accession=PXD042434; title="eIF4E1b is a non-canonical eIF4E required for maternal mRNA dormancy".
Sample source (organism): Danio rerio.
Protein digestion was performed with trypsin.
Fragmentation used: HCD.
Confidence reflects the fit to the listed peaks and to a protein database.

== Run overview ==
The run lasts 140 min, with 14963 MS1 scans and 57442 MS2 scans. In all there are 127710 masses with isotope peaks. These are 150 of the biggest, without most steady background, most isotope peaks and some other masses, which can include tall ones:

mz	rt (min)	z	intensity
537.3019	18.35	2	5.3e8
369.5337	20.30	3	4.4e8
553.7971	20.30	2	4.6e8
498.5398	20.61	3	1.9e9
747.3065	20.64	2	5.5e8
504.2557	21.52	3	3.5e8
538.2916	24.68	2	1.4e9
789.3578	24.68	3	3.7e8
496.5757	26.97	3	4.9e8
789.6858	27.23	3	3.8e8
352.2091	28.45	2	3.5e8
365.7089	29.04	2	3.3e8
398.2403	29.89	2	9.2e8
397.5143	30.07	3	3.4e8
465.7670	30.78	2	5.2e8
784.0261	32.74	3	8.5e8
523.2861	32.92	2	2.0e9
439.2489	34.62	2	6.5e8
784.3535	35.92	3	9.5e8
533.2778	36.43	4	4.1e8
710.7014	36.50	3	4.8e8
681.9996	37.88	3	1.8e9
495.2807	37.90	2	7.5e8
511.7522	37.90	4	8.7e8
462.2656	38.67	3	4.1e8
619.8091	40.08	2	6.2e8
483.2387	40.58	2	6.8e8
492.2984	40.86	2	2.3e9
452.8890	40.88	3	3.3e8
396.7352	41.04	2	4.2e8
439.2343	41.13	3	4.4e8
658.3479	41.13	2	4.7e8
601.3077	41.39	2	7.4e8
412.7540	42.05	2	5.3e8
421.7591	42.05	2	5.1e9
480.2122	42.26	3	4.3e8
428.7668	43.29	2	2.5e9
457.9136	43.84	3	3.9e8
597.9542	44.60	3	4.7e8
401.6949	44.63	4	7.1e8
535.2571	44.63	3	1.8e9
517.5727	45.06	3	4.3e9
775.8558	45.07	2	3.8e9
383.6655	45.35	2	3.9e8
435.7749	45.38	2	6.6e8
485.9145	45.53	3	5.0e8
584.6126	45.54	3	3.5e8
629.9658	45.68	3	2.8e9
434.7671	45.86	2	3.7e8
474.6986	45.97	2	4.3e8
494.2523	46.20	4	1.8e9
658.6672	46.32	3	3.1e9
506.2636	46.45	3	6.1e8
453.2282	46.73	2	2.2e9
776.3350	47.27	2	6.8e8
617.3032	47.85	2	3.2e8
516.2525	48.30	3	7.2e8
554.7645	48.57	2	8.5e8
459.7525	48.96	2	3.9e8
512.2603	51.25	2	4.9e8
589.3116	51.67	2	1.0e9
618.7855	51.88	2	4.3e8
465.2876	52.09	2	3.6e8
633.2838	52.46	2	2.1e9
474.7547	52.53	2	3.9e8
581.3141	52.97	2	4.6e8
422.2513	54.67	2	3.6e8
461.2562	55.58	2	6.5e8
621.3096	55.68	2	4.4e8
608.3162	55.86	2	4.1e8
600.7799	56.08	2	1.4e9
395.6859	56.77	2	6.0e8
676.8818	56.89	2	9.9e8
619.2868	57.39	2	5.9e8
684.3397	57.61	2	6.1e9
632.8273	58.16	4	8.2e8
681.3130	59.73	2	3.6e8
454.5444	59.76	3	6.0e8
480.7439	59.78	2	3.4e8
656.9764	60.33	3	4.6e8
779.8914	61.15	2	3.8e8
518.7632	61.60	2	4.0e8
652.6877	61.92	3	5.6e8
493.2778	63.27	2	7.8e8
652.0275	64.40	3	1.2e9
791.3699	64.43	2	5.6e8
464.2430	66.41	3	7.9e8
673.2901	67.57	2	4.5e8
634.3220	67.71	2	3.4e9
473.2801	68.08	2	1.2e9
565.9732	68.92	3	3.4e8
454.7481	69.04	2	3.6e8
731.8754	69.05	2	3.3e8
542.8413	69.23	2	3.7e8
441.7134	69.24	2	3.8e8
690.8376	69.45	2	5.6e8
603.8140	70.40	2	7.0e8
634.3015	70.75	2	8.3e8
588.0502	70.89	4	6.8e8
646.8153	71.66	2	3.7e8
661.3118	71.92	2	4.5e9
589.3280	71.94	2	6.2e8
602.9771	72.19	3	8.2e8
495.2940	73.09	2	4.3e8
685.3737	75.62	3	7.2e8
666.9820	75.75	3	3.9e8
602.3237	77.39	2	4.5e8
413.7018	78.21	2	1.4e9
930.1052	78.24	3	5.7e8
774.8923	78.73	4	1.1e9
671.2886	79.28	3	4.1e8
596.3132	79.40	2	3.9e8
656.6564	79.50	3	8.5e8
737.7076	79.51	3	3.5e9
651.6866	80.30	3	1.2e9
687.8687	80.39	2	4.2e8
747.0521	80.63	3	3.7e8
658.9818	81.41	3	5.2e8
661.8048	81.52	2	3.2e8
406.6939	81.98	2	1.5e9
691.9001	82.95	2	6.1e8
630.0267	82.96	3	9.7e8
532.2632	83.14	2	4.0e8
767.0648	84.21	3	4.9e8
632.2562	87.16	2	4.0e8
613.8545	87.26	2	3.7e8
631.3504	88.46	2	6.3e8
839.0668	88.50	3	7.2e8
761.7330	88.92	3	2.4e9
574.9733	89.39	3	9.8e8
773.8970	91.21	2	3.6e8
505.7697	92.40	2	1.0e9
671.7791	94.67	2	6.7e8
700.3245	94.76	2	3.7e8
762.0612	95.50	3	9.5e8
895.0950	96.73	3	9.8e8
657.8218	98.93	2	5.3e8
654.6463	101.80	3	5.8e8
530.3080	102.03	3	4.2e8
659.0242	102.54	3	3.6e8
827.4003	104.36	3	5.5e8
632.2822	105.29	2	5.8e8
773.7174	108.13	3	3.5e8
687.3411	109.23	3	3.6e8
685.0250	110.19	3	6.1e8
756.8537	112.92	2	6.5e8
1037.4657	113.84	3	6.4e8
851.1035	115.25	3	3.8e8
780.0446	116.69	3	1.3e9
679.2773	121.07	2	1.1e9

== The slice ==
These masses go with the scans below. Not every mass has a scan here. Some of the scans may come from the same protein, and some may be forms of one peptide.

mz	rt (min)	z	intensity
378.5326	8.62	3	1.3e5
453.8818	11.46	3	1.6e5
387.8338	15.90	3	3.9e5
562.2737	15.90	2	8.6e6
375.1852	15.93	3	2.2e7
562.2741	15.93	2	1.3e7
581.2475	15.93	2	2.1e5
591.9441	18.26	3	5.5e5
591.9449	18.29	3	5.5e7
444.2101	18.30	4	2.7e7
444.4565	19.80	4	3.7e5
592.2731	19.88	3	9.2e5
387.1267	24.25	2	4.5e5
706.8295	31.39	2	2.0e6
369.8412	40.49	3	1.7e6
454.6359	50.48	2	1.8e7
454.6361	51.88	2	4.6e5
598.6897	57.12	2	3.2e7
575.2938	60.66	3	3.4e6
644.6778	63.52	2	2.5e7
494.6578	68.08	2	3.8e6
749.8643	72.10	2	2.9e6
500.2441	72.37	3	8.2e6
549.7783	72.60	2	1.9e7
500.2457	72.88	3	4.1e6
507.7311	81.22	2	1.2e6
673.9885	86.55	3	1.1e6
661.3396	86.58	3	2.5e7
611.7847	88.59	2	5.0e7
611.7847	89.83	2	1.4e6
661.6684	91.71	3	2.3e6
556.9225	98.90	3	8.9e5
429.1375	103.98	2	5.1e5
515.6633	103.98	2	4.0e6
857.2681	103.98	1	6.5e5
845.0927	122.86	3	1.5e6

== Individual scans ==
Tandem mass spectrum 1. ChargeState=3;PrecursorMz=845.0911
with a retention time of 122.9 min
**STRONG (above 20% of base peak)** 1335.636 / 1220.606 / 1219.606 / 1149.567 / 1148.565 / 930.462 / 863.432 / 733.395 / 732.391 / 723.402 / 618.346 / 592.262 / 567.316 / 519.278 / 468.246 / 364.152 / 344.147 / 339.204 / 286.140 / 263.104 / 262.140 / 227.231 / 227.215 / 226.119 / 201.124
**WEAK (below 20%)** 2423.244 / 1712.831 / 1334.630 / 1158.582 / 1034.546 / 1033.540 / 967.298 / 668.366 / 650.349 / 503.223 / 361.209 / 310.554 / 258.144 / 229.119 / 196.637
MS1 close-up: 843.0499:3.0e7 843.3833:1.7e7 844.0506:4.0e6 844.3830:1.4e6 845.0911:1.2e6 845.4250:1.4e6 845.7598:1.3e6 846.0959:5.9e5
Fragment matches:
| m/z | ion |
|---|---|
| 262.14 | y_2 |
| 361.21 | y_3 |
| 519.28 | y_5 |
| 618.35 | y_6 |
| 732.39 | y_7 |
| 863.43 | y_8 |
| 1033.54 | y_10 |
| 1148.57 | y_11 |
| 1219.61 | y_12 |
| 1334.63 | y_13 |
| 723.40 | b_7 |
| 258.14 | int. VSA |
| 286.14 | int. N[+0.9840]GI |
| 339.20 | int. PQI |
| 344.15 | int. DID |
| 364.15 | int. TFD |
| 468.25 | int. PQIE |
| 567.32 | int. PQIEV |
| 668.37 | int. PQIEVT |
| 1034.55 | y_10 13C |
| 1149.57 | y_11 13C |
| 1220.61 | y_12 13C |
| 1335.64 | y_13 13C |
Peptide candidates:
1) GVPQIEVTFDIDAN[+0.9840]GIMNVSAVDK: high
Protein: Heat shock cognate 71 kDa protein (hspa8, Q90473)

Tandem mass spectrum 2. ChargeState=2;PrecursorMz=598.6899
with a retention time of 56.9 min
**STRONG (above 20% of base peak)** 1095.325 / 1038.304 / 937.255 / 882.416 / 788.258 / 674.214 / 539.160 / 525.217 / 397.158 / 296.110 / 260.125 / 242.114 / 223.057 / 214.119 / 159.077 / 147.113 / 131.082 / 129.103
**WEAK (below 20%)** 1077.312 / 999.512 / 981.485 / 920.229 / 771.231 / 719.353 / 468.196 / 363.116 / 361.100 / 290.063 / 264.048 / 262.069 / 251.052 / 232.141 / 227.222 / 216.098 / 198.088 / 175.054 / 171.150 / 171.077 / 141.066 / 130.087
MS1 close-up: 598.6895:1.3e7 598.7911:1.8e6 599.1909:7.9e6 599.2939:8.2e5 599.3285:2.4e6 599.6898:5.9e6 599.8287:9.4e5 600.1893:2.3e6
Fragment matches:
| m/z | ion |
|---|---|
| 147.11 | y_1 |
| 296.11 | y_2 |
| 397.16 | y_3 |
| 468.20 | y_4 |
| 525.22 | y_5 |
| 674.21 | y_6 |
| 788.26 | y_7 |
| 937.26 | y_8 |
| 1038.30 | y_9 |
| 1095.33 | y_10 |
| 159.08 | b_2 |
| 260.13 | b_3 |
| 129.10 | y_1-H2O |
| 130.09 | y_1-NH3 |
| 771.23 | y_7-NH3 |
| 920.23 | y_8-NH3 |
| 1077.31 | y_10-H2O |
| 539.16 | y_10-H2O^2+ |
| 141.07 | b_2-H2O |
| 242.11 | b_3-H2O |
| 131.08 | a_2 |
| 223.06 | int. TC[+45.9877]-CO |
| 251.05 | int. TC[+45.9877] |
| 264.05 | int. C[+45.9877]N |
Peptide candidates:
1) TGTC[+45.9877]NC[+45.9877]GATC[+45.9877]K: high
Protein: Metallothionein-2 (mt2, Q7ZSY6)

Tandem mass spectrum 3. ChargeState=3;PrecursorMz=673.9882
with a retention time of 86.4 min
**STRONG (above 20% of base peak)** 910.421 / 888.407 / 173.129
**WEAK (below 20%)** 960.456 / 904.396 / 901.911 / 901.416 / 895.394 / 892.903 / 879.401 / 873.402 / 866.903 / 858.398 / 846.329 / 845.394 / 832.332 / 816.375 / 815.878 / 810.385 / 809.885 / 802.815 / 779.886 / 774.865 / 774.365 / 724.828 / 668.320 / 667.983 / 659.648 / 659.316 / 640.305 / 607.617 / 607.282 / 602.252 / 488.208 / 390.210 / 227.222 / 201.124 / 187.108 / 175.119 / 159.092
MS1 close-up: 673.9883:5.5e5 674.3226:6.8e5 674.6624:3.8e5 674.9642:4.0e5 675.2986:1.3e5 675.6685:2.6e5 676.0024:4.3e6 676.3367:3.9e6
Fragment matches:
| m/z | ion |
|---|---|
| 175.12 | y_1 |
| 390.21 | y_3 |
| 724.83 | y_12^2+ |
| 774.37 | y_13^2+ |
| 809.89 | y_14^2+ |
| 866.90 | y_15^2+ |
| 910.42 | y_16^2+ |
| 607.28 | y_16^3+ |
| 640.31 | y_17^3+ |
| 201.12 | b_2 |
| 858.40 | y_15-NH3^2+ |
| 901.42 | y_16-H2O^2+ |
| 901.91 | y_16-NH3^2+ |
| 173.13 | a_2 |
| 667.98 | prec-H2O^3+ |
| 187.11 | int. VS |
| 607.62 | y_16^3+ 13C |
| 668.32 | prec-H2O^3+ 13C |
| 774.87 | y_13^2+ 13C |
| 810.39 | y_14^2+ 13C |
Peptide candidates:
1) TVSNAVITVPAYFNDSQR with a calcium ion in place of two protons (+37.947 Da); the site is not settled: low
Protein: a variant or close relative of Heat shock cognate 71 kDa protein (hspa8, Q90473), if the peptide is right

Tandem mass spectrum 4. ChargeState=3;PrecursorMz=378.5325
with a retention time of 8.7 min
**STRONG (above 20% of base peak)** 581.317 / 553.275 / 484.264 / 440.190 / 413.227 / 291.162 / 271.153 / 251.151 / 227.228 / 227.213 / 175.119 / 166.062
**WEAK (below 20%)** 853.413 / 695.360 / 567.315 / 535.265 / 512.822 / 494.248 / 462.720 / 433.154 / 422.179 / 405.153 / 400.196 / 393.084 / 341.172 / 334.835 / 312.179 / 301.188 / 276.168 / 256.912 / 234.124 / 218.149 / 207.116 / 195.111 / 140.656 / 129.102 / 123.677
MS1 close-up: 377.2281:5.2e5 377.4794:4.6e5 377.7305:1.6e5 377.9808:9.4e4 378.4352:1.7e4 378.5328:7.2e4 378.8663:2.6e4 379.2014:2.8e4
Fragment matches:
| m/z | ion |
|---|---|
| 175.12 | y_1 |
| 276.17 | y_2 |
| 413.23 | y_3 |
| 207.12 | y_3^2+ |
| 484.26 | y_4 |
| 581.32 | y_5 |
| 291.16 | y_5^2+ |
| 695.36 | y_6 |
| 251.15 | b_2 |
| 553.28 | b_5 |
| 234.12 | y_4-NH3^2+ |
| 535.27 | b_5-H2O |
| 440.19 | int. HTSN |
Peptide candidates:
1) IHTSNPAHTR: very high
Protein: Phosphatidylinositol 3,4,5-trisphosphate 3-phosphatase and dual-specificity protein phosphatase PTEN (ptena, A0A8M1PHN1)

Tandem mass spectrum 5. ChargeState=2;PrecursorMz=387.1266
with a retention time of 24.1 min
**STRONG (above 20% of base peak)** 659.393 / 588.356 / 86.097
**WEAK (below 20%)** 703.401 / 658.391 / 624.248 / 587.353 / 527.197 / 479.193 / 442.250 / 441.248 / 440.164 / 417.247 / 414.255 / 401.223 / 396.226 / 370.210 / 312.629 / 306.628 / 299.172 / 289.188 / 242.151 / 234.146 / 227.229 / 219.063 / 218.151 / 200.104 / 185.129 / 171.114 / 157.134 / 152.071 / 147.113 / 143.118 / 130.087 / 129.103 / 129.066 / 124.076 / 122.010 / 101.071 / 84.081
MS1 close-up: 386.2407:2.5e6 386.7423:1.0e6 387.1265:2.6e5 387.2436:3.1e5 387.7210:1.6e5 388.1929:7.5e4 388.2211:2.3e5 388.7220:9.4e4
Fragment matches:
| m/z | ion |
|---|---|
| 147.11 | y_1 |
| 234.15 | y_2 |
| 440.16 | y_4 |
| 527.20 | y_5 |
| 624.25 | y_6 |
| 312.63 | y_6^2+ |
| 129.10 | y_1-H2O |
| 130.09 | y_1-NH3 |
| 122.01 | a_1 |
| 219.06 | a_2 |
| 84.08 | immonium K-NH3 |
Peptide candidates:
1) C[+45.9877]PSGC[+45.9877]SK: high
Protein: Metallothionein-2 (mt2, Q7ZSY6) (or a close relative)

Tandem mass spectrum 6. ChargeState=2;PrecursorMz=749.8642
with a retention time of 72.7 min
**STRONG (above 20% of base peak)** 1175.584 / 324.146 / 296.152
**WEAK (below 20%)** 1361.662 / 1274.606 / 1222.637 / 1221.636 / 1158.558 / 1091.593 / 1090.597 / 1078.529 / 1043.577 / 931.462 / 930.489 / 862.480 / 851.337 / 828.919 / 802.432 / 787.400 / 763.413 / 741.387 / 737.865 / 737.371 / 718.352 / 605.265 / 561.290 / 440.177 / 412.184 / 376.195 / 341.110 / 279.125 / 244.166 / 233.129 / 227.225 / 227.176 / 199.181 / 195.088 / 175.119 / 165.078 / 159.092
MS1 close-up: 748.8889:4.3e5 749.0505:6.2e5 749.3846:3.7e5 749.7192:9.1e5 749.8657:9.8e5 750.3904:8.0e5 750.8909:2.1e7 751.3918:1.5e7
Fragment matches:
| m/z | ion |
|---|---|
| 175.12 | y_1 |
| 376.20 | y_3 |
| 605.27 | y_5 |
| 718.35 | y_6 |
| 931.46 | y_8 |
| 1078.53 | y_9 |
| 1175.58 | y_10 |
| 1361.66 | y_11 |
| 324.15 | b_2 |
| 1158.56 | y_10-NH3 |
| 296.15 | a_2 |
| 159.09 | immonium W |
Peptide candidates:
1) HWPFNVINDNSR: very high
Protein: Heat shock cognate 71 kDa protein (hspa8, Q90473)

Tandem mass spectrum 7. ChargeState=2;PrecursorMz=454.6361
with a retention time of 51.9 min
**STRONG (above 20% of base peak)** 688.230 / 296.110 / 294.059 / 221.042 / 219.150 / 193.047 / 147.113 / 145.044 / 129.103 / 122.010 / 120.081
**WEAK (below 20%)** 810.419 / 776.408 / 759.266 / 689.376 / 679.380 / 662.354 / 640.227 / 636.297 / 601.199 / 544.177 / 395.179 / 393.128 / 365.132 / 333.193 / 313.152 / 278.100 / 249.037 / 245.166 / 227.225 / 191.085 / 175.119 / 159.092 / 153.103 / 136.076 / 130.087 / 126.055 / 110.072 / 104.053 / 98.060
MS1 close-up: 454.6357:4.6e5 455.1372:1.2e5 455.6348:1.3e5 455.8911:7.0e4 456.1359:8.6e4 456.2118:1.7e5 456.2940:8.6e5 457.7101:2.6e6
Fragment matches:
| m/z | ion |
|---|---|
| 147.11 | y_1 |
| 296.11 | y_2 |
| 395.18 | y_3 |
| 544.18 | y_4 |
| 601.20 | y_5 |
| 688.23 | y_6 |
| 759.27 | y_7 |
| 221.04 | b_2 |
| 129.10 | y_1-H2O |
| 130.09 | y_1-NH3 |
| 278.10 | y_2-H2O |
| 122.01 | a_1 |
| 193.05 | a_2 |
| 294.06 | int. SGC[+45.9877] |
| 393.13 | int. SGC[+45.9877]V |
Peptide candidates:
1) C[+45.9877]ASGC[+45.9877]VC[+45.9877]K: high
Protein: Metallothionein-2 (mt2, Q7ZSY6) (or a close relative)

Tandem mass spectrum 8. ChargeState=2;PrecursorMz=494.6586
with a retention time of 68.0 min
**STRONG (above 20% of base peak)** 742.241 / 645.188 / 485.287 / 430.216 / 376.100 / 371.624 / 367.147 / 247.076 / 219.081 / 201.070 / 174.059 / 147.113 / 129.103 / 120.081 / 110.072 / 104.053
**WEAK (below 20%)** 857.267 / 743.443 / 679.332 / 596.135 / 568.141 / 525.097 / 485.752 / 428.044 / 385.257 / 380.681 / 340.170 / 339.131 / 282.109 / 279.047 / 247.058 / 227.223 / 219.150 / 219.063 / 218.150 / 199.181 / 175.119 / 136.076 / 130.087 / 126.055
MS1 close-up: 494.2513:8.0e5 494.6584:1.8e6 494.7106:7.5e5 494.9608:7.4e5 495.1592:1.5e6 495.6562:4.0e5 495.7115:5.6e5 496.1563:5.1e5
Fragment matches:
| m/z | ion |
|---|---|
| 147.11 | y_1 |
| 218.15 | y_2 |
| 367.15 | y_3 |
| 645.19 | y_5 |
| 742.24 | y_6 |
| 371.62 | y_6^2+ |
| 857.27 | y_7 |
| 247.08 | b_2 |
| 129.10 | y_1-H2O |
| 130.09 | y_1-NH3 |
| 219.08 | a_2 |
| 219.06 | int. PC[+45.9877]-CO |
| 247.06 | int. PC[+45.9877] |
| 279.05 | int. C[+45.9877]E |
| 376.10 | int. PC[+45.9877]E |
| 428.04 | int. C[+45.9877]EC[+45.9877] |
| 525.10 | int. PC[+45.9877]EC[+45.9877] |
| 596.14 | int. PC[+45.9877]EC[+45.9877]A |
| 104.05 | immonium M |
Peptide candidates:
1) MDPC[+45.9877]EC[+45.9877]AK: high
Protein: Metallothionein-2 (mt2, Q7ZSY6) (or a close relative)

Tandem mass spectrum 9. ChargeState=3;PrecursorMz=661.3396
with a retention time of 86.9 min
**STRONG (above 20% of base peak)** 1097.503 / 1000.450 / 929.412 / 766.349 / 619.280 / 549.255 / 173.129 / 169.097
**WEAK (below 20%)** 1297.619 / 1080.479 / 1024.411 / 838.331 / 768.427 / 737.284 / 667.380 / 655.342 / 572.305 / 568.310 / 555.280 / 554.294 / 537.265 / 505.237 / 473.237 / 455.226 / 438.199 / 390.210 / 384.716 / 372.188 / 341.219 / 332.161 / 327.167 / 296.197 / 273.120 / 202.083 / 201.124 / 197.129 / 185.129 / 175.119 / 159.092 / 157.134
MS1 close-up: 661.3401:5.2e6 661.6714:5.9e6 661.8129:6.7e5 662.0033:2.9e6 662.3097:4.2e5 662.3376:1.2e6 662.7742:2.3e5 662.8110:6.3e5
Fragment matches:
| m/z | ion |
|---|---|
| 175.12 | y_1 |
| 390.21 | y_3 |
| 505.24 | y_4 |
| 619.28 | y_5 |
| 766.35 | y_6 |
| 929.41 | y_7 |
| 1000.45 | y_8 |
| 1097.50 | y_9 |
| 549.26 | y_9^2+ |
| 1297.62 | y_11 |
| 201.12 | b_2 |
| 473.24 | b_5 |
| 572.31 | b_6 |
| 1080.48 | y_9-NH3 |
| 455.23 | b_5-H2O |
| 554.29 | b_6-H2O |
| 555.28 | b_6-NH3 |
| 667.38 | b_7-H2O |
| 768.43 | b_8-H2O |
| 173.13 | a_2 |
| 169.10 | int. PA |
| 197.13 | int. VP |
| 202.08 | int. SN |
| 273.12 | int. SNA |
| 332.16 | int. PAY |
| 372.19 | int. VSNA |
Peptide candidates:
1) TVSNAVITVPAYFNDSQR: very high
Protein: a variant or close relative of Heat shock cognate 71 kDa protein (hspa8, Q90473)

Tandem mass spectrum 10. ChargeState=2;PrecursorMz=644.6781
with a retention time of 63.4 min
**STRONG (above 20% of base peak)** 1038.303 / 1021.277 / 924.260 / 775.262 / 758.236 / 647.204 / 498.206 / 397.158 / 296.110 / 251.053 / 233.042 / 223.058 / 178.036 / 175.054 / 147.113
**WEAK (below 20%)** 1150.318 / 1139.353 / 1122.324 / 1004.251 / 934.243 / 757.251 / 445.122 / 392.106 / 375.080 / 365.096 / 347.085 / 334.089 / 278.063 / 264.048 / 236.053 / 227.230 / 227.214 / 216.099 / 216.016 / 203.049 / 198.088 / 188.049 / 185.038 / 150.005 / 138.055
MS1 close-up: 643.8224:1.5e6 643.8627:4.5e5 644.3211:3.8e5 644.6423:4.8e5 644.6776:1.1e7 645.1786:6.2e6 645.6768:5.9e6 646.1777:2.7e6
Fragment matches:
| m/z | ion |
|---|---|
| 147.11 | y_1 |
| 296.11 | y_2 |
| 397.16 | y_3 |
| 498.21 | y_4 |
| 647.20 | y_5 |
| 775.26 | y_6 |
| 924.26 | y_7 |
| 1038.30 | y_8 |
| 1139.35 | y_9 |
| 251.05 | b_2 |
| 365.10 | b_3 |
| 757.25 | y_6-H2O |
| 758.24 | y_6-NH3 |
| 1021.28 | y_8-NH3 |
| 1122.32 | y_9-NH3 |
| 233.04 | b_2-H2O |
| 347.09 | b_3-H2O |
| 223.06 | a_2 |
| 198.09 | int. TN-H2O |
| 216.10 | int. TN |
| 236.05 | int. NC[+45.9877]-CO |
| 264.05 | int. NC[+45.9877] |
| 278.06 | int. C[+45.9877]Q |
| 392.11 | int. NC[+45.9877]Q |
Peptide candidates:
1) C[+45.9877]TNC[+45.9877]QC[+45.9877]TTC[+45.9877]K: high
Protein: Metallothionein-2 (mt2, Q7ZSY6) (or a close relative)

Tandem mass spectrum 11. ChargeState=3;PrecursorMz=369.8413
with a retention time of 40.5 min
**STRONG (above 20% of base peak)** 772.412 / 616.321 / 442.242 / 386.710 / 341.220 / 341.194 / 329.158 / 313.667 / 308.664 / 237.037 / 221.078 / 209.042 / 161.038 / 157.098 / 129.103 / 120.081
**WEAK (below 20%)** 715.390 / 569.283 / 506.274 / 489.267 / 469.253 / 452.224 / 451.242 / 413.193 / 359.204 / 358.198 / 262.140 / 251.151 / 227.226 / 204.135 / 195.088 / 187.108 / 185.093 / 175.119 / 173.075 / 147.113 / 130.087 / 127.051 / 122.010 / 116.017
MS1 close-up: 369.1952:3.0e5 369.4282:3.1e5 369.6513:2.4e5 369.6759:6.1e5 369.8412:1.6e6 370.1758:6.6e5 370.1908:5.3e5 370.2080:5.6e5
Fragment matches:
| m/z | ion |
|---|---|
| 147.11 | y_1 |
| 204.14 | y_2 |
| 341.19 | y_3 |
| 469.25 | y_4 |
| 616.32 | y_5 |
| 308.66 | y_5^2+ |
| 715.39 | y_6 |
| 358.20 | y_6^2+ |
| 772.41 | y_7 |
| 386.71 | y_7^2+ |
| 237.04 | b_2 |
| 129.10 | y_1-H2O |
| 130.09 | y_1-NH3 |
| 187.11 | y_2-NH3 |
| 451.24 | y_4-H2O |
| 452.22 | y_4-NH3 |
| 209.04 | a_2 |
| 157.10 | int. VG |
| 195.09 | int. HG |
| 413.19 | int. FQH |
| 120.08 | immonium F |
Peptide candidates:
1) SC[+45.9877]VGVFQHGK: high
Protein: Heat shock cognate 71 kDa protein (hspa8, Q90473)

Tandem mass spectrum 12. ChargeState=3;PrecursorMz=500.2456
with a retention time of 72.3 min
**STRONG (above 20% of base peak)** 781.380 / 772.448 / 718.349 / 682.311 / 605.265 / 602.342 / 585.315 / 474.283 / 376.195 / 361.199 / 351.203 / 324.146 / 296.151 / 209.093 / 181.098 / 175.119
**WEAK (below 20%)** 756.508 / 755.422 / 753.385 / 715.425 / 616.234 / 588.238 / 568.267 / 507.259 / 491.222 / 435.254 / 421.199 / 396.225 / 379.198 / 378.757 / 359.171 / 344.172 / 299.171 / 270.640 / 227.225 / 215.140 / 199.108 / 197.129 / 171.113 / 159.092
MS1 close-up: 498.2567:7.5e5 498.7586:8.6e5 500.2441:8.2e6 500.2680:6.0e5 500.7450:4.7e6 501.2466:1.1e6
Same neutral mass as scan 6, in a different charge state and at about the same time. Recurring here: scan 6's b_2, y_1, y_3, y_5 and y_6.
Fragment matches:
| m/z | ion |
|---|---|
| 175.12 | y_1 |
| 376.20 | y_3 |
| 491.22 | y_4 |
| 605.27 | y_5 |
| 718.35 | y_6 |
| 324.15 | b_2 |
| 421.20 | b_3 |
| 568.27 | b_4 |
| 682.31 | b_5 |
| 781.38 | b_6 |
| 359.17 | y_3-NH3 |
| 588.24 | y_5-NH3 |
| 296.15 | a_2 |
| 753.39 | a_6 |
| 159.09 | immonium W |
Peptide candidates:
1) HWPFNVINDNSR: very high
Protein: Heat shock cognate 71 kDa protein (hspa8, Q90473)

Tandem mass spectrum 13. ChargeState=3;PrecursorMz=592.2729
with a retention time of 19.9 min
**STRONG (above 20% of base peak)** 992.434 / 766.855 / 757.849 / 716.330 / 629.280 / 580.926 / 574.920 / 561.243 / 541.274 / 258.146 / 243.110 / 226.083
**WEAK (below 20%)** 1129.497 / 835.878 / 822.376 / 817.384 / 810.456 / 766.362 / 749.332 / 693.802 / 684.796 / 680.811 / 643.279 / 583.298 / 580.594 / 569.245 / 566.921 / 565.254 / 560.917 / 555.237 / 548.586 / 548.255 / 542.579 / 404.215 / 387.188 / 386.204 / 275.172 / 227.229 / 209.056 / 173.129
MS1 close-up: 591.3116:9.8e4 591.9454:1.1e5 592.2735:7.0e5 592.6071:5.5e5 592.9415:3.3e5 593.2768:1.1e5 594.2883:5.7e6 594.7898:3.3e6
Fragment matches:
| m/z | ion |
|---|---|
| 275.17 | y_2 |
| 404.22 | y_3 |
| 541.27 | y_4 |
| 817.38 | y_6 |
| 680.81 | y_10^2+ |
| 716.33 | y_11^2+ |
| 766.86 | y_12^2+ |
| 243.11 | b_2 |
| 258.15 | y_2-NH3 |
| 386.20 | y_3-H2O |
| 387.19 | y_3-NH3 |
| 757.85 | y_12-H2O^2+ |
| 822.38 | y_13-NH3^2+ |
| 226.08 | b_2-NH3 |
Peptide candidates:
1) NQTAEREEFEHQ[+0.9840]QK: high
2) NQTAEREEFEHQQ[+0.9840]K: very low
The doubt is over which residue is modified.
Protein: Heat shock cognate 71 kDa protein (hspa8, Q90473)

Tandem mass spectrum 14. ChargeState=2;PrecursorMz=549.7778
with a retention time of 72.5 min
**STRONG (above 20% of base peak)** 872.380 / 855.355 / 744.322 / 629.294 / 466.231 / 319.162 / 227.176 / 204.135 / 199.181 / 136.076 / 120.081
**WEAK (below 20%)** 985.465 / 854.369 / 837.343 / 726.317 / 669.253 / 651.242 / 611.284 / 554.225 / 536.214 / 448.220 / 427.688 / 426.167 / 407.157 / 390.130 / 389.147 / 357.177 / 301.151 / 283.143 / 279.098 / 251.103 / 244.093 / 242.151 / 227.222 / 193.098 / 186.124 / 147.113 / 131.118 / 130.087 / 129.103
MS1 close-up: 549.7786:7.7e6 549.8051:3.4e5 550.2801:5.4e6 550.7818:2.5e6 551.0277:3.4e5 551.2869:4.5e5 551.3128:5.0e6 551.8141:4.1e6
Fragment matches:
| m/z | ion |
|---|---|
| 147.11 | y_1 |
| 204.14 | y_2 |
| 319.16 | y_3 |
| 466.23 | y_4 |
| 629.29 | y_5 |
| 744.32 | y_6 |
| 872.38 | y_7 |
| 985.47 | y_8 |
| 227.18 | b_2 |
| 129.10 | y_1-H2O |
| 130.09 | y_1-NH3 |
| 186.12 | y_2-H2O |
| 301.15 | y_3-H2O |
| 448.22 | y_4-H2O |
| 726.32 | y_6-H2O |
| 854.37 | y_7-H2O |
| 855.36 | y_7-NH3 |
| 427.69 | y_7-H2O^2+ |
| 199.18 | a_2 |
| 242.15 | int. LQ |
| 244.09 | int. QD |
| 251.10 | int. DY-CO |
| 279.10 | int. DY |
| 357.18 | int. LQD |
| 407.16 | int. QDY |
| 426.17 | int. DYF |
| 554.23 | int. QDYF |
| 120.08 | immonium F |
| 136.08 | immonium Y |
Peptide candidates:
1) LLQDYFN[+0.9840]GK: very high
Protein: Heat shock cognate 71 kDa protein (hspa8, Q90473)

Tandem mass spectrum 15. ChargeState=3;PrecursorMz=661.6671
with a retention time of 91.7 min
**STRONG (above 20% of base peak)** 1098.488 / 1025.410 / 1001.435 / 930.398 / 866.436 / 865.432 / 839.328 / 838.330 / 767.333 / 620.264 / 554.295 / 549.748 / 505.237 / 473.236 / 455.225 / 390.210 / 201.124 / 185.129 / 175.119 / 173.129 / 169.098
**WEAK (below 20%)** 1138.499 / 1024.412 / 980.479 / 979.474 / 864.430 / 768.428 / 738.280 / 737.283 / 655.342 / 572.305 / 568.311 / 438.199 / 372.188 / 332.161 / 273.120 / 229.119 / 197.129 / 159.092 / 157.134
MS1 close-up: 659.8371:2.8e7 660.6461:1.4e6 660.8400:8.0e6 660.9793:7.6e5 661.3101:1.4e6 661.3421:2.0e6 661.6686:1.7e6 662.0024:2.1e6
Against scan 9, the neutral mass is about 0.98 Da heavier. Recurring here: that scan's b_2, b_5, b_6, y_1, y_3 and y_4. Moved by the same mass: that scan's y_5 to 620.26, y_6 to 767.33, y_7 to 930.40, y_8 to 1001.44, y_9 to 1098.49.
Fragment matches:
| m/z | ion |
|---|---|
| 175.12 | y_1 |
| 390.21 | y_3 |
| 505.24 | y_4 |
| 620.26 | y_5 |
| 767.33 | y_6 |
| 930.40 | y_7 |
| 1001.44 | y_8 |
| 1098.49 | y_9 |
| 549.75 | y_9^2+ |
| 201.12 | b_2 |
| 473.24 | b_5 |
| 572.31 | b_6 |
| 455.23 | b_5-H2O |
| 554.30 | b_6-H2O |
| 768.43 | b_8-H2O |
| 173.13 | a_2 |
| 169.10 | int. PA |
| 197.13 | int. VP |
| 273.12 | int. SNA |
| 332.16 | int. PAY |
| 372.19 | int. VSNA |
Peptide candidates:
1) TVSNAVITVPAYFN[+0.9840]DSQR: very high
Protein: a variant or close relative of Heat shock cognate 71 kDa protein (hspa8, Q90473)

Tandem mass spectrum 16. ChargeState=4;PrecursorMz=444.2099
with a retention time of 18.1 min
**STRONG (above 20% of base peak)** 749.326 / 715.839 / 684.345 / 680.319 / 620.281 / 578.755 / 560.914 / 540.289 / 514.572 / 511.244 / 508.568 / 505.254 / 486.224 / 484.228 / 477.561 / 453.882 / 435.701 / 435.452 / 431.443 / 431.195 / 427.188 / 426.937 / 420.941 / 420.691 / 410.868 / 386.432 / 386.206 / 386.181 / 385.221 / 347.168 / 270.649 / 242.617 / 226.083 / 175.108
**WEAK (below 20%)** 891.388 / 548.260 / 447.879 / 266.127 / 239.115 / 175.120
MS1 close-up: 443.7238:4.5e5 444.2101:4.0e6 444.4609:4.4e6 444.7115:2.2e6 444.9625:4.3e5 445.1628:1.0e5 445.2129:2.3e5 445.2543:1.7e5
Relative to scan 13, this peptide measures about 0.99 Da lighter. Shifted by that mass, divided by the ion's charge: that scan's y_4 to 540.29, y_10^2+ to 680.32, y_11^2+ to 715.84.
Fragment matches:
| m/z | ion |
|---|---|
| 540.29 | y_4 |
| 270.65 | y_4^2+ |
| 410.87 | y_9^3+ |
| 680.32 | y_10^2+ |
| 453.88 | y_10^3+ |
| 715.84 | y_11^2+ |
| 477.56 | y_11^3+ |
| 511.24 | y_12^3+ |
| 385.22 | y_3-H2O |
| 386.21 | y_3-NH3 |
| 226.08 | b_2-NH3 |
Peptide candidates:
1) NQTAEREEFEHQQK: high
Protein: Heat shock cognate 71 kDa protein (hspa8, Q90473)

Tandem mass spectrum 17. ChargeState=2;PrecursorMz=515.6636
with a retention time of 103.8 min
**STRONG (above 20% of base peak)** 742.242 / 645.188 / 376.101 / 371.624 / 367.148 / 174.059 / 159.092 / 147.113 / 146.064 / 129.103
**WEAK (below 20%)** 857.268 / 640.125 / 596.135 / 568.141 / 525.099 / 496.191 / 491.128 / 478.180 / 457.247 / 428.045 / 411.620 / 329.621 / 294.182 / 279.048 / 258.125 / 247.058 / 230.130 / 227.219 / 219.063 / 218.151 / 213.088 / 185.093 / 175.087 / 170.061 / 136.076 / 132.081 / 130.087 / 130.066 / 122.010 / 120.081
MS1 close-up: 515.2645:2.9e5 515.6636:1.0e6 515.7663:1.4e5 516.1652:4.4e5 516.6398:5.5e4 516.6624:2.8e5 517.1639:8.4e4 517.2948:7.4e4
Compared with scan 8, this peptide measures about 42.01 Da heavier. Shared peaks include that scan's y_1, y_2, y_3, y_5, y_6, y_6^2+ and y_7.
Fragment matches:
| m/z | ion |
|---|---|
| 147.11 | y_1 |
| 218.15 | y_2 |
| 367.15 | y_3 |
| 496.19 | y_4 |
| 645.19 | y_5 |
| 742.24 | y_6 |
| 371.62 | y_6^2+ |
| 857.27 | y_7 |
| 174.06 | b_1 |
| 129.10 | y_1-H2O |
| 130.09 | y_1-NH3 |
| 478.18 | y_4-H2O |
| 146.06 | a_1 |
| 185.09 | int. DP-CO |
| 213.09 | int. DP |
| 219.06 | int. PC[+45.9877]-CO |
| 247.06 | int. PC[+45.9877] |
| 279.05 | int. C[+45.9877]E |
| 376.10 | int. PC[+45.9877]E |
| 428.05 | int. C[+45.9877]EC[+45.9877] |
| 491.13 | int. DPC[+45.9877]E |
| 525.10 | int. PC[+45.9877]EC[+45.9877] |
| 596.14 | int. PC[+45.9877]EC[+45.9877]A |
Peptide candidates:
1) [+42.0106]-MDPC[+45.9877]EC[+45.9877]AK: high
Protein: Metallothionein-2 (mt2, Q7ZSY6) (or a close relative)

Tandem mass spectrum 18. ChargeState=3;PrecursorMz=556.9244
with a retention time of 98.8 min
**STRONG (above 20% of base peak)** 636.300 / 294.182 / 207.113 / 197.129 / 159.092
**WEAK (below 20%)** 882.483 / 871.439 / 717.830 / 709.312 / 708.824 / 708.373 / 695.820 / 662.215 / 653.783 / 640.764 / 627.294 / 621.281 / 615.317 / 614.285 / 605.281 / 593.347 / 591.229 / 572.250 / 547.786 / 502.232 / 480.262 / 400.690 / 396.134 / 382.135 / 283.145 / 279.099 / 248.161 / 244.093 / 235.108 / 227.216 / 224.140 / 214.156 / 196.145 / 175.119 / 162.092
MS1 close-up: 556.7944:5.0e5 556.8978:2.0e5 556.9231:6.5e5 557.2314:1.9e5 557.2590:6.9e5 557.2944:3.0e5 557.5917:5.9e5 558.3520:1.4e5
Fragment matches:
| m/z | ion |
|---|---|
| 248.16 | y_2 |
| 636.30 | y_11^2+ |
| 717.83 | y_12^2+ |
| 235.11 | b_2 |
| 662.22 | b_5 |
| 627.29 | y_11-H2O^2+ |
| 708.82 | y_12-H2O^2+ |
| 709.31 | y_12-NH3^2+ |
| 207.11 | a_2 |
Peptide candidates:
1) SFYPEEISSMVLTK with a calcium ion in place of two protons (+37.947 Da) (unlocalised): low
Protein: Heat shock cognate 71 kDa protein (hspa8, Q90473), if the peptide is right

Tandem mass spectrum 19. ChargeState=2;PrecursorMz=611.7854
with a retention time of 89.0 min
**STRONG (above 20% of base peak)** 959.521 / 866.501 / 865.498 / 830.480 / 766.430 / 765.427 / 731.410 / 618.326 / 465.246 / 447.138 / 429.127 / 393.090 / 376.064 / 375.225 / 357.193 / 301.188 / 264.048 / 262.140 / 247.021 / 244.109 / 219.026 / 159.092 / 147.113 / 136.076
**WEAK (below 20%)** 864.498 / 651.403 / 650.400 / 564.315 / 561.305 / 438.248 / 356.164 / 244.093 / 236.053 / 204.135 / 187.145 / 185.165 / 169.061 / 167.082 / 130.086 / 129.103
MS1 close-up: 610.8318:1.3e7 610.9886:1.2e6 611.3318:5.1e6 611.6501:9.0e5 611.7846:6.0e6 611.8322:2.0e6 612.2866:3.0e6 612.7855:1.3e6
Fragment matches:
| m/z | ion |
|---|---|
| 147.11 | y_1 |
| 262.14 | y_2 |
| 375.23 | y_3 |
| 561.31 | y_4 |
| 618.33 | y_5 |
| 731.41 | y_6 |
| 830.48 | y_7 |
| 959.52 | y_8 |
| 264.05 | b_2 |
| 393.09 | b_3 |
| 129.10 | y_1-H2O |
| 130.09 | y_1-NH3 |
| 247.02 | b_2-NH3 |
| 376.06 | b_3-NH3 |
| 236.05 | a_2 |
| 244.09 | int. NE |
| 244.11 | int. GW |
| 357.19 | int. IGW |
| 159.09 | immonium W |
Peptide candidates:
1) C[+45.9877]NEVIGWLDK: high
Protein: Heat shock cognate 71 kDa protein (hspa8, Q90473)

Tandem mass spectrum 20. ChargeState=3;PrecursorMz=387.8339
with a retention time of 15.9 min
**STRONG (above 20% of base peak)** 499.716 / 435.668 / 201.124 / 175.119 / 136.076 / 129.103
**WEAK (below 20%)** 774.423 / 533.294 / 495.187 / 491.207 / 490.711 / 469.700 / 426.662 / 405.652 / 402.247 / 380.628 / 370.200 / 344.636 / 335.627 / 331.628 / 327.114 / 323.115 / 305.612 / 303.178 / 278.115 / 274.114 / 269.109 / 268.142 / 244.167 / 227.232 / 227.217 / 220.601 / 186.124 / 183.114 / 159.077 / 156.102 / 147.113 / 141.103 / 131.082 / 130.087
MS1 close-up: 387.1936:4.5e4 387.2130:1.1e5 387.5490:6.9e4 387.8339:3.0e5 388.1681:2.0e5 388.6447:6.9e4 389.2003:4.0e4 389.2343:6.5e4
Fragment matches:
| m/z | ion |
|---|---|
| 175.12 | y_1 |
| 303.18 | y_2 |
| 402.25 | y_3 |
| 278.12 | y_4^2+ |
| 335.63 | y_5^2+ |
| 435.67 | y_7^2+ |
| 499.72 | y_8^2+ |
| 380.63 | b_6^2+ |
| 269.11 | y_4-H2O^2+ |
| 327.11 | y_5-NH3^2+ |
| 426.66 | y_7-H2O^2+ |
| 490.71 | y_8-H2O^2+ |
| 491.21 | y_8-NH3^2+ |
| 136.08 | immonium Y |
Peptide candidates:
1) YKAEDDVQR plus a calcium ion in place of two protons (+37.947 Da), site not determined: high
Protein: Heat shock cognate 71 kDa protein (hspa8, Q90473)

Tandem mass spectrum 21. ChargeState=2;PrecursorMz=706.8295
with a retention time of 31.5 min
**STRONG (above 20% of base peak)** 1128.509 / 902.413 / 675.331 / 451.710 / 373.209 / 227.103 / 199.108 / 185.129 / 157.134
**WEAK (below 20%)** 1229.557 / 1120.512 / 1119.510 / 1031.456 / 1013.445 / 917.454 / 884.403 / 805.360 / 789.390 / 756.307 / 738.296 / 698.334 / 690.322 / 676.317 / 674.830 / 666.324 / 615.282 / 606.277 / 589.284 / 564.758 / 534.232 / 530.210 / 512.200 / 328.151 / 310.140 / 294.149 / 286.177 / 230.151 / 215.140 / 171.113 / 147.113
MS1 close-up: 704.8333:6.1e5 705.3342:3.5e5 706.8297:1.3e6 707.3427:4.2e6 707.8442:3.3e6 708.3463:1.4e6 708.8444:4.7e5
Fragment matches:
| m/z | ion |
|---|---|
| 147.11 | y_1 |
| 294.15 | y_2 |
| 534.23 | b_4 |
| 690.32 | b_6 |
| 789.39 | b_7 |
| 917.45 | b_8 |
| 1119.51 | b_10 |
| 230.15 | y_2-CH4SO |
| 674.83 | prec-CH4SO^2+ |
| 1120.51 | b_10 13C |
Peptide candidates:
1) RFDDGVVQSDM[+15.9949]K: high
Protein: a variant or close relative of Heat shock cognate 71 kDa protein (hspa8, Q90473)

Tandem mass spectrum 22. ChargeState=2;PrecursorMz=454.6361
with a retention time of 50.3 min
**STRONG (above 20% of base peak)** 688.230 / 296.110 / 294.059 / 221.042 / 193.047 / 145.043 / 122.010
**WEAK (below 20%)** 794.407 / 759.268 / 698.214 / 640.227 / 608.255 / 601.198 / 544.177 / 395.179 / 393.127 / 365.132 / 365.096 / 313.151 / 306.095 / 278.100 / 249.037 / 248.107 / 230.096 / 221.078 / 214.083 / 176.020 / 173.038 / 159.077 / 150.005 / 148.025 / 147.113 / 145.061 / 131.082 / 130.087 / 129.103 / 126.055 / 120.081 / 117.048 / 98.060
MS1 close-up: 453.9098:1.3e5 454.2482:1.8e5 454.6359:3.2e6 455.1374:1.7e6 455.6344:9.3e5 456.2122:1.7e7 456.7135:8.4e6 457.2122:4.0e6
Same precursor as scan 7, but 2 min earlier. Recurring here: scan 7's b_2, y_1, y_2, y_3, y_4, y_5, y_6 and y_7.
Fragment matches:
| m/z | ion |
|---|---|
| 147.11 | y_1 |
| 296.11 | y_2 |
| 395.18 | y_3 |
| 544.18 | y_4 |
| 601.20 | y_5 |
| 688.23 | y_6 |
| 759.27 | y_7 |
| 221.04 | b_2 |
| 365.10 | b_4 |
| 129.10 | y_1-H2O |
| 130.09 | y_1-NH3 |
| 278.10 | y_2-H2O |
| 122.01 | a_1 |
| 193.05 | a_2 |
| 131.08 | int. AS-CO |
| 145.06 | int. SG |
| 159.08 | int. AS |
| 294.06 | int. SGC[+45.9877] |
| 306.10 | int. GC[+45.9877]V |
| 393.13 | int. SGC[+45.9877]V |
Peptide candidates:
1) C[+45.9877]ASGC[+45.9877]VC[+45.9877]K: high
Protein: Metallothionein-2 (mt2, Q7ZSY6) (or a close relative)

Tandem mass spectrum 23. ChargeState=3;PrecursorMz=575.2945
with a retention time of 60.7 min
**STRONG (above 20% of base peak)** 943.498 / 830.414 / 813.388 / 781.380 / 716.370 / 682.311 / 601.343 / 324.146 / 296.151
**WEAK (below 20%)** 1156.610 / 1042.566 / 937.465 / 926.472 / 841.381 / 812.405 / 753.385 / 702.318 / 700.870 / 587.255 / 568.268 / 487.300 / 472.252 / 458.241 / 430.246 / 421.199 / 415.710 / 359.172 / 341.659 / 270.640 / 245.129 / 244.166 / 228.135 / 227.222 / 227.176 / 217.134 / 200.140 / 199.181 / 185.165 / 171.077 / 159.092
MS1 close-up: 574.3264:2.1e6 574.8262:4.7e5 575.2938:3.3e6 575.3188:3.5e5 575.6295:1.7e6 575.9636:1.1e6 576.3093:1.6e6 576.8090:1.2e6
Compared with scan 12, the neutral mass is about 225.15 Da heavier. The peaks in common include that scan's b_2, b_3, b_4, b_5 and b_6. Shifted by that mass: scan 12's y_3 to 601.34 (y_5 here), y_4 to 716.37 (y_6 here), y_5 to 830.41 (y_7 here), y_6 to 943.50 (y_8 here).
Fragment matches:
| m/z | ion |
|---|---|
| 244.17 | y_2 |
| 487.30 | y_4 |
| 601.34 | y_5 |
| 716.37 | y_6 |
| 830.41 | y_7 |
| 415.71 | y_7^2+ |
| 943.50 | y_8 |
| 472.25 | y_8^2+ |
| 1042.57 | y_9 |
| 1156.61 | y_10 |
| 700.87 | y_12^2+ |
| 324.15 | b_2 |
| 421.20 | b_3 |
| 568.27 | b_4 |
| 682.31 | b_5 |
| 341.66 | b_5^2+ |
| 781.38 | b_6 |
| 812.41 | y_7-H2O |
| 813.39 | y_7-NH3 |
| 926.47 | y_8-NH3 |
| 296.15 | a_2 |
| 753.39 | a_6 |
| 200.14 | int. IN-CO |
| 217.13 | int. PF-CO |
| 228.14 | int. IN |
| 245.13 | int. PF |
| 359.17 | int. PFN |
| 458.24 | int. PFNV |
| 159.09 | immonium W |
Peptide candidates:
1) HWPFNVINDNSRPK: very high
Protein: Heat shock cognate 71 kDa protein (hspa8, Q90473)

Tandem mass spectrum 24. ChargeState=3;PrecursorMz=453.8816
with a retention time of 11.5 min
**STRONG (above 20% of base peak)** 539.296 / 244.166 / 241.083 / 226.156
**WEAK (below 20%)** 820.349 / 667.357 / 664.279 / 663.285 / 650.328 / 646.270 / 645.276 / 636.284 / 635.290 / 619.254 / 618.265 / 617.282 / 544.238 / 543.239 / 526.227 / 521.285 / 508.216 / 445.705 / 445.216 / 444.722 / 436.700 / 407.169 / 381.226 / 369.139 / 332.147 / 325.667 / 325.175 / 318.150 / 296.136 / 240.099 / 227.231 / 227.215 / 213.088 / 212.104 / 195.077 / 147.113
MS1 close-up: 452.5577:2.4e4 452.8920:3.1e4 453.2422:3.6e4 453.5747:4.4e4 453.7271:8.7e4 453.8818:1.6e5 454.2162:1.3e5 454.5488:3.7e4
Fragment matches:
| m/z | ion |
|---|---|
| 147.11 | y_1 |
| 544.24 | b_4 |
| 820.35 | b_6 |
| 543.24 | b_8^2+ |
| 526.23 | b_4-H2O |
Peptide candidates:
1) EREEFEHQQK: moderate
Protein: Heat shock cognate 71 kDa protein (hspa8, Q90473), if the peptide is right

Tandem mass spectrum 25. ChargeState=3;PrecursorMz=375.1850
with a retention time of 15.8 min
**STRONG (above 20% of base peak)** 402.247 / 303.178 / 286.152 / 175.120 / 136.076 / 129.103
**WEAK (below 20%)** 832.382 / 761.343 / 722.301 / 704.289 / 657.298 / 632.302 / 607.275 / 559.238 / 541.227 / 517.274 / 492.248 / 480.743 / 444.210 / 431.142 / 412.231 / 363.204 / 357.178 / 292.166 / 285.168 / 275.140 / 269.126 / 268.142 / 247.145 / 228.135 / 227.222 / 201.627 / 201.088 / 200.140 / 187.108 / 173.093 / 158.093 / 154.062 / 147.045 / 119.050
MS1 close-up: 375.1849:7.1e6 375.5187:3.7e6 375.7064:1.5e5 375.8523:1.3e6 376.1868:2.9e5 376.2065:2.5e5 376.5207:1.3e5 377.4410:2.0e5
Compared with scan 20, this peptide measures about 37.95 Da lighter. Recurring here: that scan's y_1, y_2 and y_3. Moved by the same mass, divided by the ion's charge: that scan's y_8^2+ to 480.74.
Fragment matches:
| m/z | ion |
|---|---|
| 175.12 | y_1 |
| 303.18 | y_2 |
| 402.25 | y_3 |
| 201.63 | y_3^2+ |
| 517.27 | y_4 |
| 632.30 | y_5 |
| 761.34 | y_6 |
| 832.38 | y_7 |
| 480.74 | y_8^2+ |
| 292.17 | b_2 |
| 363.20 | b_3 |
| 492.25 | b_4 |
| 607.28 | b_5 |
| 722.30 | b_6 |
| 158.09 | y_1-NH3 |
| 285.17 | y_2-H2O |
| 286.15 | y_2-NH3 |
| 275.14 | b_2-NH3 |
| 704.29 | b_6-H2O |
| 173.09 | int. AE-CO |
| 200.14 | int. KA |
| 201.09 | int. AE |
| 228.14 | int. VQ |
| 431.14 | int. AEDD |
| 444.21 | int. KAED |
| 136.08 | immonium Y |
Peptide candidates:
1) YKAEDDVQR: very high
Protein: Heat shock cognate 71 kDa protein (hspa8, Q90473)

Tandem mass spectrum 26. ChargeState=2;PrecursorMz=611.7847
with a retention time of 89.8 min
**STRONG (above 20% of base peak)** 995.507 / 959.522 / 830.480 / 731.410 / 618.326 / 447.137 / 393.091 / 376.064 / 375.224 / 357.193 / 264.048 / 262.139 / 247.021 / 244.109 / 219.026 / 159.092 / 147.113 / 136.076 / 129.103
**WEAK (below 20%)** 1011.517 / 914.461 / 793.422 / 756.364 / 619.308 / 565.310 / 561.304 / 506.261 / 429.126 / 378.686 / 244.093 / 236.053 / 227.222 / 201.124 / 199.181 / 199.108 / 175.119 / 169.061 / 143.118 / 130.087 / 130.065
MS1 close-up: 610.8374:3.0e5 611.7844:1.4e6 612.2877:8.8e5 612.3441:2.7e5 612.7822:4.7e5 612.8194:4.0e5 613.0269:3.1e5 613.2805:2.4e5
Same precursor as scan 19. Recurring here: that scan's y_1, y_2, y_3, y_4, y_5, y_6, y_7 and y_8.
Fragment matches:
| m/z | ion |
|---|---|
| 147.11 | y_1 |
| 262.14 | y_2 |
| 375.22 | y_3 |
| 561.30 | y_4 |
| 618.33 | y_5 |
| 731.41 | y_6 |
| 830.48 | y_7 |
| 959.52 | y_8 |
| 264.05 | b_2 |
| 393.09 | b_3 |
| 129.10 | y_1-H2O |
| 130.09 | y_1-NH3 |
| 247.02 | b_2-NH3 |
| 376.06 | b_3-NH3 |
| 236.05 | a_2 |
| 244.09 | int. NE |
| 244.11 | int. GW |
| 357.19 | int. IGW |
| 159.09 | immonium W |
Peptide candidates:
1) C[+45.9877]NEVIGWLDK: high
Protein: Heat shock cognate 71 kDa protein (hspa8, Q90473)

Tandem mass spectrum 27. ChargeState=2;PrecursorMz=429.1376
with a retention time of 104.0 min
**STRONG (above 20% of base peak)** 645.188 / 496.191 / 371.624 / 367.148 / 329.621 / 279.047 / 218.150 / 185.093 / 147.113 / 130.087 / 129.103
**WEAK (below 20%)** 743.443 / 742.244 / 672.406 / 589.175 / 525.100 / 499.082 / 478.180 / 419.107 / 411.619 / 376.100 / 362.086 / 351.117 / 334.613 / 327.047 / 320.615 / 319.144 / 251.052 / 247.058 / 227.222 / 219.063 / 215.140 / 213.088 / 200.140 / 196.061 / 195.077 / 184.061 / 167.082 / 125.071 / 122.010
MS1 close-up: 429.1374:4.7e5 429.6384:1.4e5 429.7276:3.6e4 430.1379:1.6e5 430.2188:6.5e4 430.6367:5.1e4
Relative to scan 8, the neutral mass is about 131.04 Da lighter. Shared peaks include scan 8's y_1, y_2, y_3, y_5, y_6 and y_6^2+.
Fragment matches:
| m/z | ion |
|---|---|
| 147.11 | y_1 |
| 218.15 | y_2 |
| 367.15 | y_3 |
| 496.19 | y_4 |
| 645.19 | y_5 |
| 742.24 | y_6 |
| 371.62 | y_6^2+ |
| 213.09 | b_2 |
| 362.09 | b_3 |
| 129.10 | y_1-H2O |
| 130.09 | y_1-NH3 |
| 200.14 | y_2-H2O |
| 478.18 | y_4-H2O |
| 195.08 | b_2-H2O |
| 185.09 | a_2 |
| 219.06 | int. PC[+45.9877]-CO |
| 247.06 | int. PC[+45.9877] |
| 251.05 | int. C[+45.9877]E-CO |
| 279.05 | int. C[+45.9877]E |
| 376.10 | int. PC[+45.9877]E |
| 499.08 | int. C[+45.9877]EC[+45.9877]A |
| 525.10 | int. PC[+45.9877]EC[+45.9877] |
Peptide candidates:
1) DPC[+45.9877]EC[+45.9877]AK: high
Protein: Metallothionein-2 (mt2, Q7ZSY6) (or a close relative)

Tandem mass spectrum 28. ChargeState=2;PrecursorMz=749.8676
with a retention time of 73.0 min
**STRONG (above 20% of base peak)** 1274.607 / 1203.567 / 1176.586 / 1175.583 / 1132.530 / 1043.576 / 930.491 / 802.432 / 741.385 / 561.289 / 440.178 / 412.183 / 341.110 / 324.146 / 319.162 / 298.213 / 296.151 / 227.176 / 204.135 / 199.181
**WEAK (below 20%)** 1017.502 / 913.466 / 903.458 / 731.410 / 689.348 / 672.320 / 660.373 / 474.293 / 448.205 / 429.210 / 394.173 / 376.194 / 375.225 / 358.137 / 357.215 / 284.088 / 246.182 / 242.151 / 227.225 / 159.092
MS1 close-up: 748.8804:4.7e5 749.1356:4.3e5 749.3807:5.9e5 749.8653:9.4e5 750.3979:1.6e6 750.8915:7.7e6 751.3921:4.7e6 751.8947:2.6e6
Fragment matches:
| m/z | ion |
|---|---|
| 376.19 | y_3 |
| 1175.58 | y_10 |
| 324.15 | b_2 |
| 913.47 | y_8-H2O |
| 672.32 | y_11-H2O^2+ |
| 296.15 | a_2 |
| 159.09 | immonium W |
| 1176.59 | y_10 13C |
Peptide candidates:
1) HWPFNVINDNSR: very low
Protein: Heat shock cognate 71 kDa protein (hspa8, Q90473), if the peptide is right

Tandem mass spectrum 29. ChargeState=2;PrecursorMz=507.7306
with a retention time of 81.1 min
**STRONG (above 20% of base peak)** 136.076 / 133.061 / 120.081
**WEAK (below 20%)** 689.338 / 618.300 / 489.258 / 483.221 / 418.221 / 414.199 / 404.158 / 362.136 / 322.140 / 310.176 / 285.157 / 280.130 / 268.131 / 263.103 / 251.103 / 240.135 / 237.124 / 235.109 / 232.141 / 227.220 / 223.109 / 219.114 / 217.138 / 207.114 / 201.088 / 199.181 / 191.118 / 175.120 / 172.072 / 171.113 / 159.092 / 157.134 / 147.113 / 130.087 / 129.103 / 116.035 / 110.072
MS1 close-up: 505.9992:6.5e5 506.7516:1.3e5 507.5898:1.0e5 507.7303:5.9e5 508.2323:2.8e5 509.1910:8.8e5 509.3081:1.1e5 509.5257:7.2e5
Fragment matches:
| m/z | ion |
|---|---|
| 133.06 | y_1 |
| 280.13 | y_2 |
| 172.07 | b_2 |
| 285.16 | b_3 |
| 414.20 | b_4 |
| 116.04 | y_1-NH3 |
| 263.10 | y_2-NH3 |
| 268.13 | b_3-NH3 |
| 483.22 | b_5-H2O |
| 171.11 | int. GL |
| 191.12 | int. AF-CO |
| 207.11 | int. YA-CO |
| 219.11 | int. AF |
| 223.11 | int. SY-CO |
| 235.11 | int. YA |
| 251.10 | int. SY |
| 322.14 | int. SYA |
| 120.08 | immonium F |
| 136.08 | immonium Y |
Peptide candidates:
1) NGLESYAFN: very high
Protein: Heat shock cognate 71 kDa protein (hspa8, Q90473)

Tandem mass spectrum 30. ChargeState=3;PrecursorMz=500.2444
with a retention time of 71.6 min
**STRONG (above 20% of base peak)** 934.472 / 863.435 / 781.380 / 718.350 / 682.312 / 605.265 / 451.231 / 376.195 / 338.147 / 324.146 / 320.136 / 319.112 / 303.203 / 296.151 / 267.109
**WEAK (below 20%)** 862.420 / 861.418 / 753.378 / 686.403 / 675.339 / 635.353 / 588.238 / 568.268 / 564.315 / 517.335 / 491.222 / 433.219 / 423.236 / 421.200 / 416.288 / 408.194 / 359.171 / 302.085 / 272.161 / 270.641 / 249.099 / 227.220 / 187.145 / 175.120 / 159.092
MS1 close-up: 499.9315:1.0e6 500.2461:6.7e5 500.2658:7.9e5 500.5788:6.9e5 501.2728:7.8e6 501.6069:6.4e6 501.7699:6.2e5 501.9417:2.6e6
The same neutral mass as scan 6, at another charge. Recurring here: scan 6's b_2, y_1, y_3, y_5 and y_6.
Fragment matches:
| m/z | ion |
|---|---|
| 175.12 | y_1 |
| 376.20 | y_3 |
| 491.22 | y_4 |
| 605.27 | y_5 |
| 718.35 | y_6 |
| 324.15 | b_2 |
| 421.20 | b_3 |
| 568.27 | b_4 |
| 682.31 | b_5 |
| 781.38 | b_6 |
| 359.17 | y_3-NH3 |
| 588.24 | y_5-NH3 |
| 296.15 | a_2 |
| 159.09 | immonium W |
Peptide candidates:
1) HWPFNVINDNSR: very high
Protein: Heat shock cognate 71 kDa protein (hspa8, Q90473)

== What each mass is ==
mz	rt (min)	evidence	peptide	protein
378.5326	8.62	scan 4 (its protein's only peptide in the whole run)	IHTSNPAHTR	ptena (rests on one peptide)
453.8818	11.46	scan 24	EREEFEHQQK (uncertain)	hspa8, if the peptide is right
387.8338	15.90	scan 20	YKAEDDVQR with a calcium ion in place of two protons (+37.947 Da); the site is not settled	hspa8
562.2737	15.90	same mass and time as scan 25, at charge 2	YKAEDDVQR	hspa8
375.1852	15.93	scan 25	YKAEDDVQR	hspa8
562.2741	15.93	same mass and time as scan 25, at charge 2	YKAEDDVQR	hspa8
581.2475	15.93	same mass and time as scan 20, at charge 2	YKAEDDVQR with a calcium ion in place of two protons (+37.947 Da) (unlocalised)	hspa8
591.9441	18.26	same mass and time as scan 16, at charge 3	NQTAEREEFEHQQK	hspa8
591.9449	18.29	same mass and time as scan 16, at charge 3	NQTAEREEFEHQQK	hspa8
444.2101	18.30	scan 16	NQTAEREEFEHQQK	hspa8
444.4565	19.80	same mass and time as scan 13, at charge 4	NQTAEREEFEHQ[+0.9840]QK (site uncertain)	hspa8
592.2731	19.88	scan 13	NQTAEREEFEHQ[+0.9840]QK (site uncertain)	hspa8
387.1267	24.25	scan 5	C[+45.9877]PSGC[+45.9877]SK	mt2 (or a close relative)
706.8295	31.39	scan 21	RFDDGVVQSDM[+15.9949]K	a variant or close relative of hspa8
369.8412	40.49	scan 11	SC[+45.9877]VGVFQHGK	hspa8
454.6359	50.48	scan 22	C[+45.9877]ASGC[+45.9877]VC[+45.9877]K	mt2 (or a close relative)
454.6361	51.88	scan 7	C[+45.9877]ASGC[+45.9877]VC[+45.9877]K	mt2 (or a close relative)
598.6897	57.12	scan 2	TGTC[+45.9877]NC[+45.9877]GATC[+45.9877]K	mt2
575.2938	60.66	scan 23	HWPFNVINDNSRPK	hspa8
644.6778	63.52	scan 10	C[+45.9877]TNC[+45.9877]QC[+45.9877]TTC[+45.9877]K	mt2 (or a close relative)
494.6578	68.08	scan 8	MDPC[+45.9877]EC[+45.9877]AK	mt2 (or a close relative)
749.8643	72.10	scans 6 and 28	HWPFNVINDNSR	hspa8
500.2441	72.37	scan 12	HWPFNVINDNSR	hspa8
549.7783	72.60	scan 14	LLQDYFN[+0.9840]GK	hspa8
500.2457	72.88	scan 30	HWPFNVINDNSR	hspa8
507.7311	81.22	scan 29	NGLESYAFN	hspa8
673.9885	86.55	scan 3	TVSNAVITVPAYFNDSQR with a calcium ion in place of two protons (+37.947 Da); the site is not settled (only a guess)	a variant or close relative of hspa8, if the peptide is right
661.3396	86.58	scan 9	TVSNAVITVPAYFNDSQR	a variant or close relative of hspa8
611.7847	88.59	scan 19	C[+45.9877]NEVIGWLDK	hspa8
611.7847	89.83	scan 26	C[+45.9877]NEVIGWLDK	hspa8
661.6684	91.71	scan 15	TVSNAVITVPAYFN[+0.9840]DSQR	a variant or close relative of hspa8
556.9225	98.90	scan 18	SFYPEEISSMVLTK with a calcium ion in place of two protons (+37.947 Da) (unlocalised) (only a guess)	hspa8, if the peptide is right
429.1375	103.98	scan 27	DPC[+45.9877]EC[+45.9877]AK	mt2 (or a close relative)
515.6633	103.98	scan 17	[+42.0106]-MDPC[+45.9877]EC[+45.9877]AK	mt2 (or a close relative)
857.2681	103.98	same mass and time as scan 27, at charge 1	DPC[+45.9877]EC[+45.9877]AK	mt2 (or a close relative)
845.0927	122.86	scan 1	GVPQIEVTFDIDAN[+0.9840]GIMNVSAVDK	hspa8

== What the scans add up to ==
- Scans 1, 6, 9, 11, 12, 13, 14, 15, 16, 19, 20, 21, 23, 25, 26, 29 and 30: 11 peptides of Heat shock cognate 71 kDa protein (hspa8, Q90473) or of its close relatives. Scans 3, 18, 24 and 28 may belong here too.
- Scans 2, 5, 7, 8, 10, 17, 22 and 27: 6 peptides of Metallothionein-2 (mt2, Q7ZSY6). These scans cover residues 1-29 and 36-50 of its 60 residues. 5 of the peptides could also come from a close relative.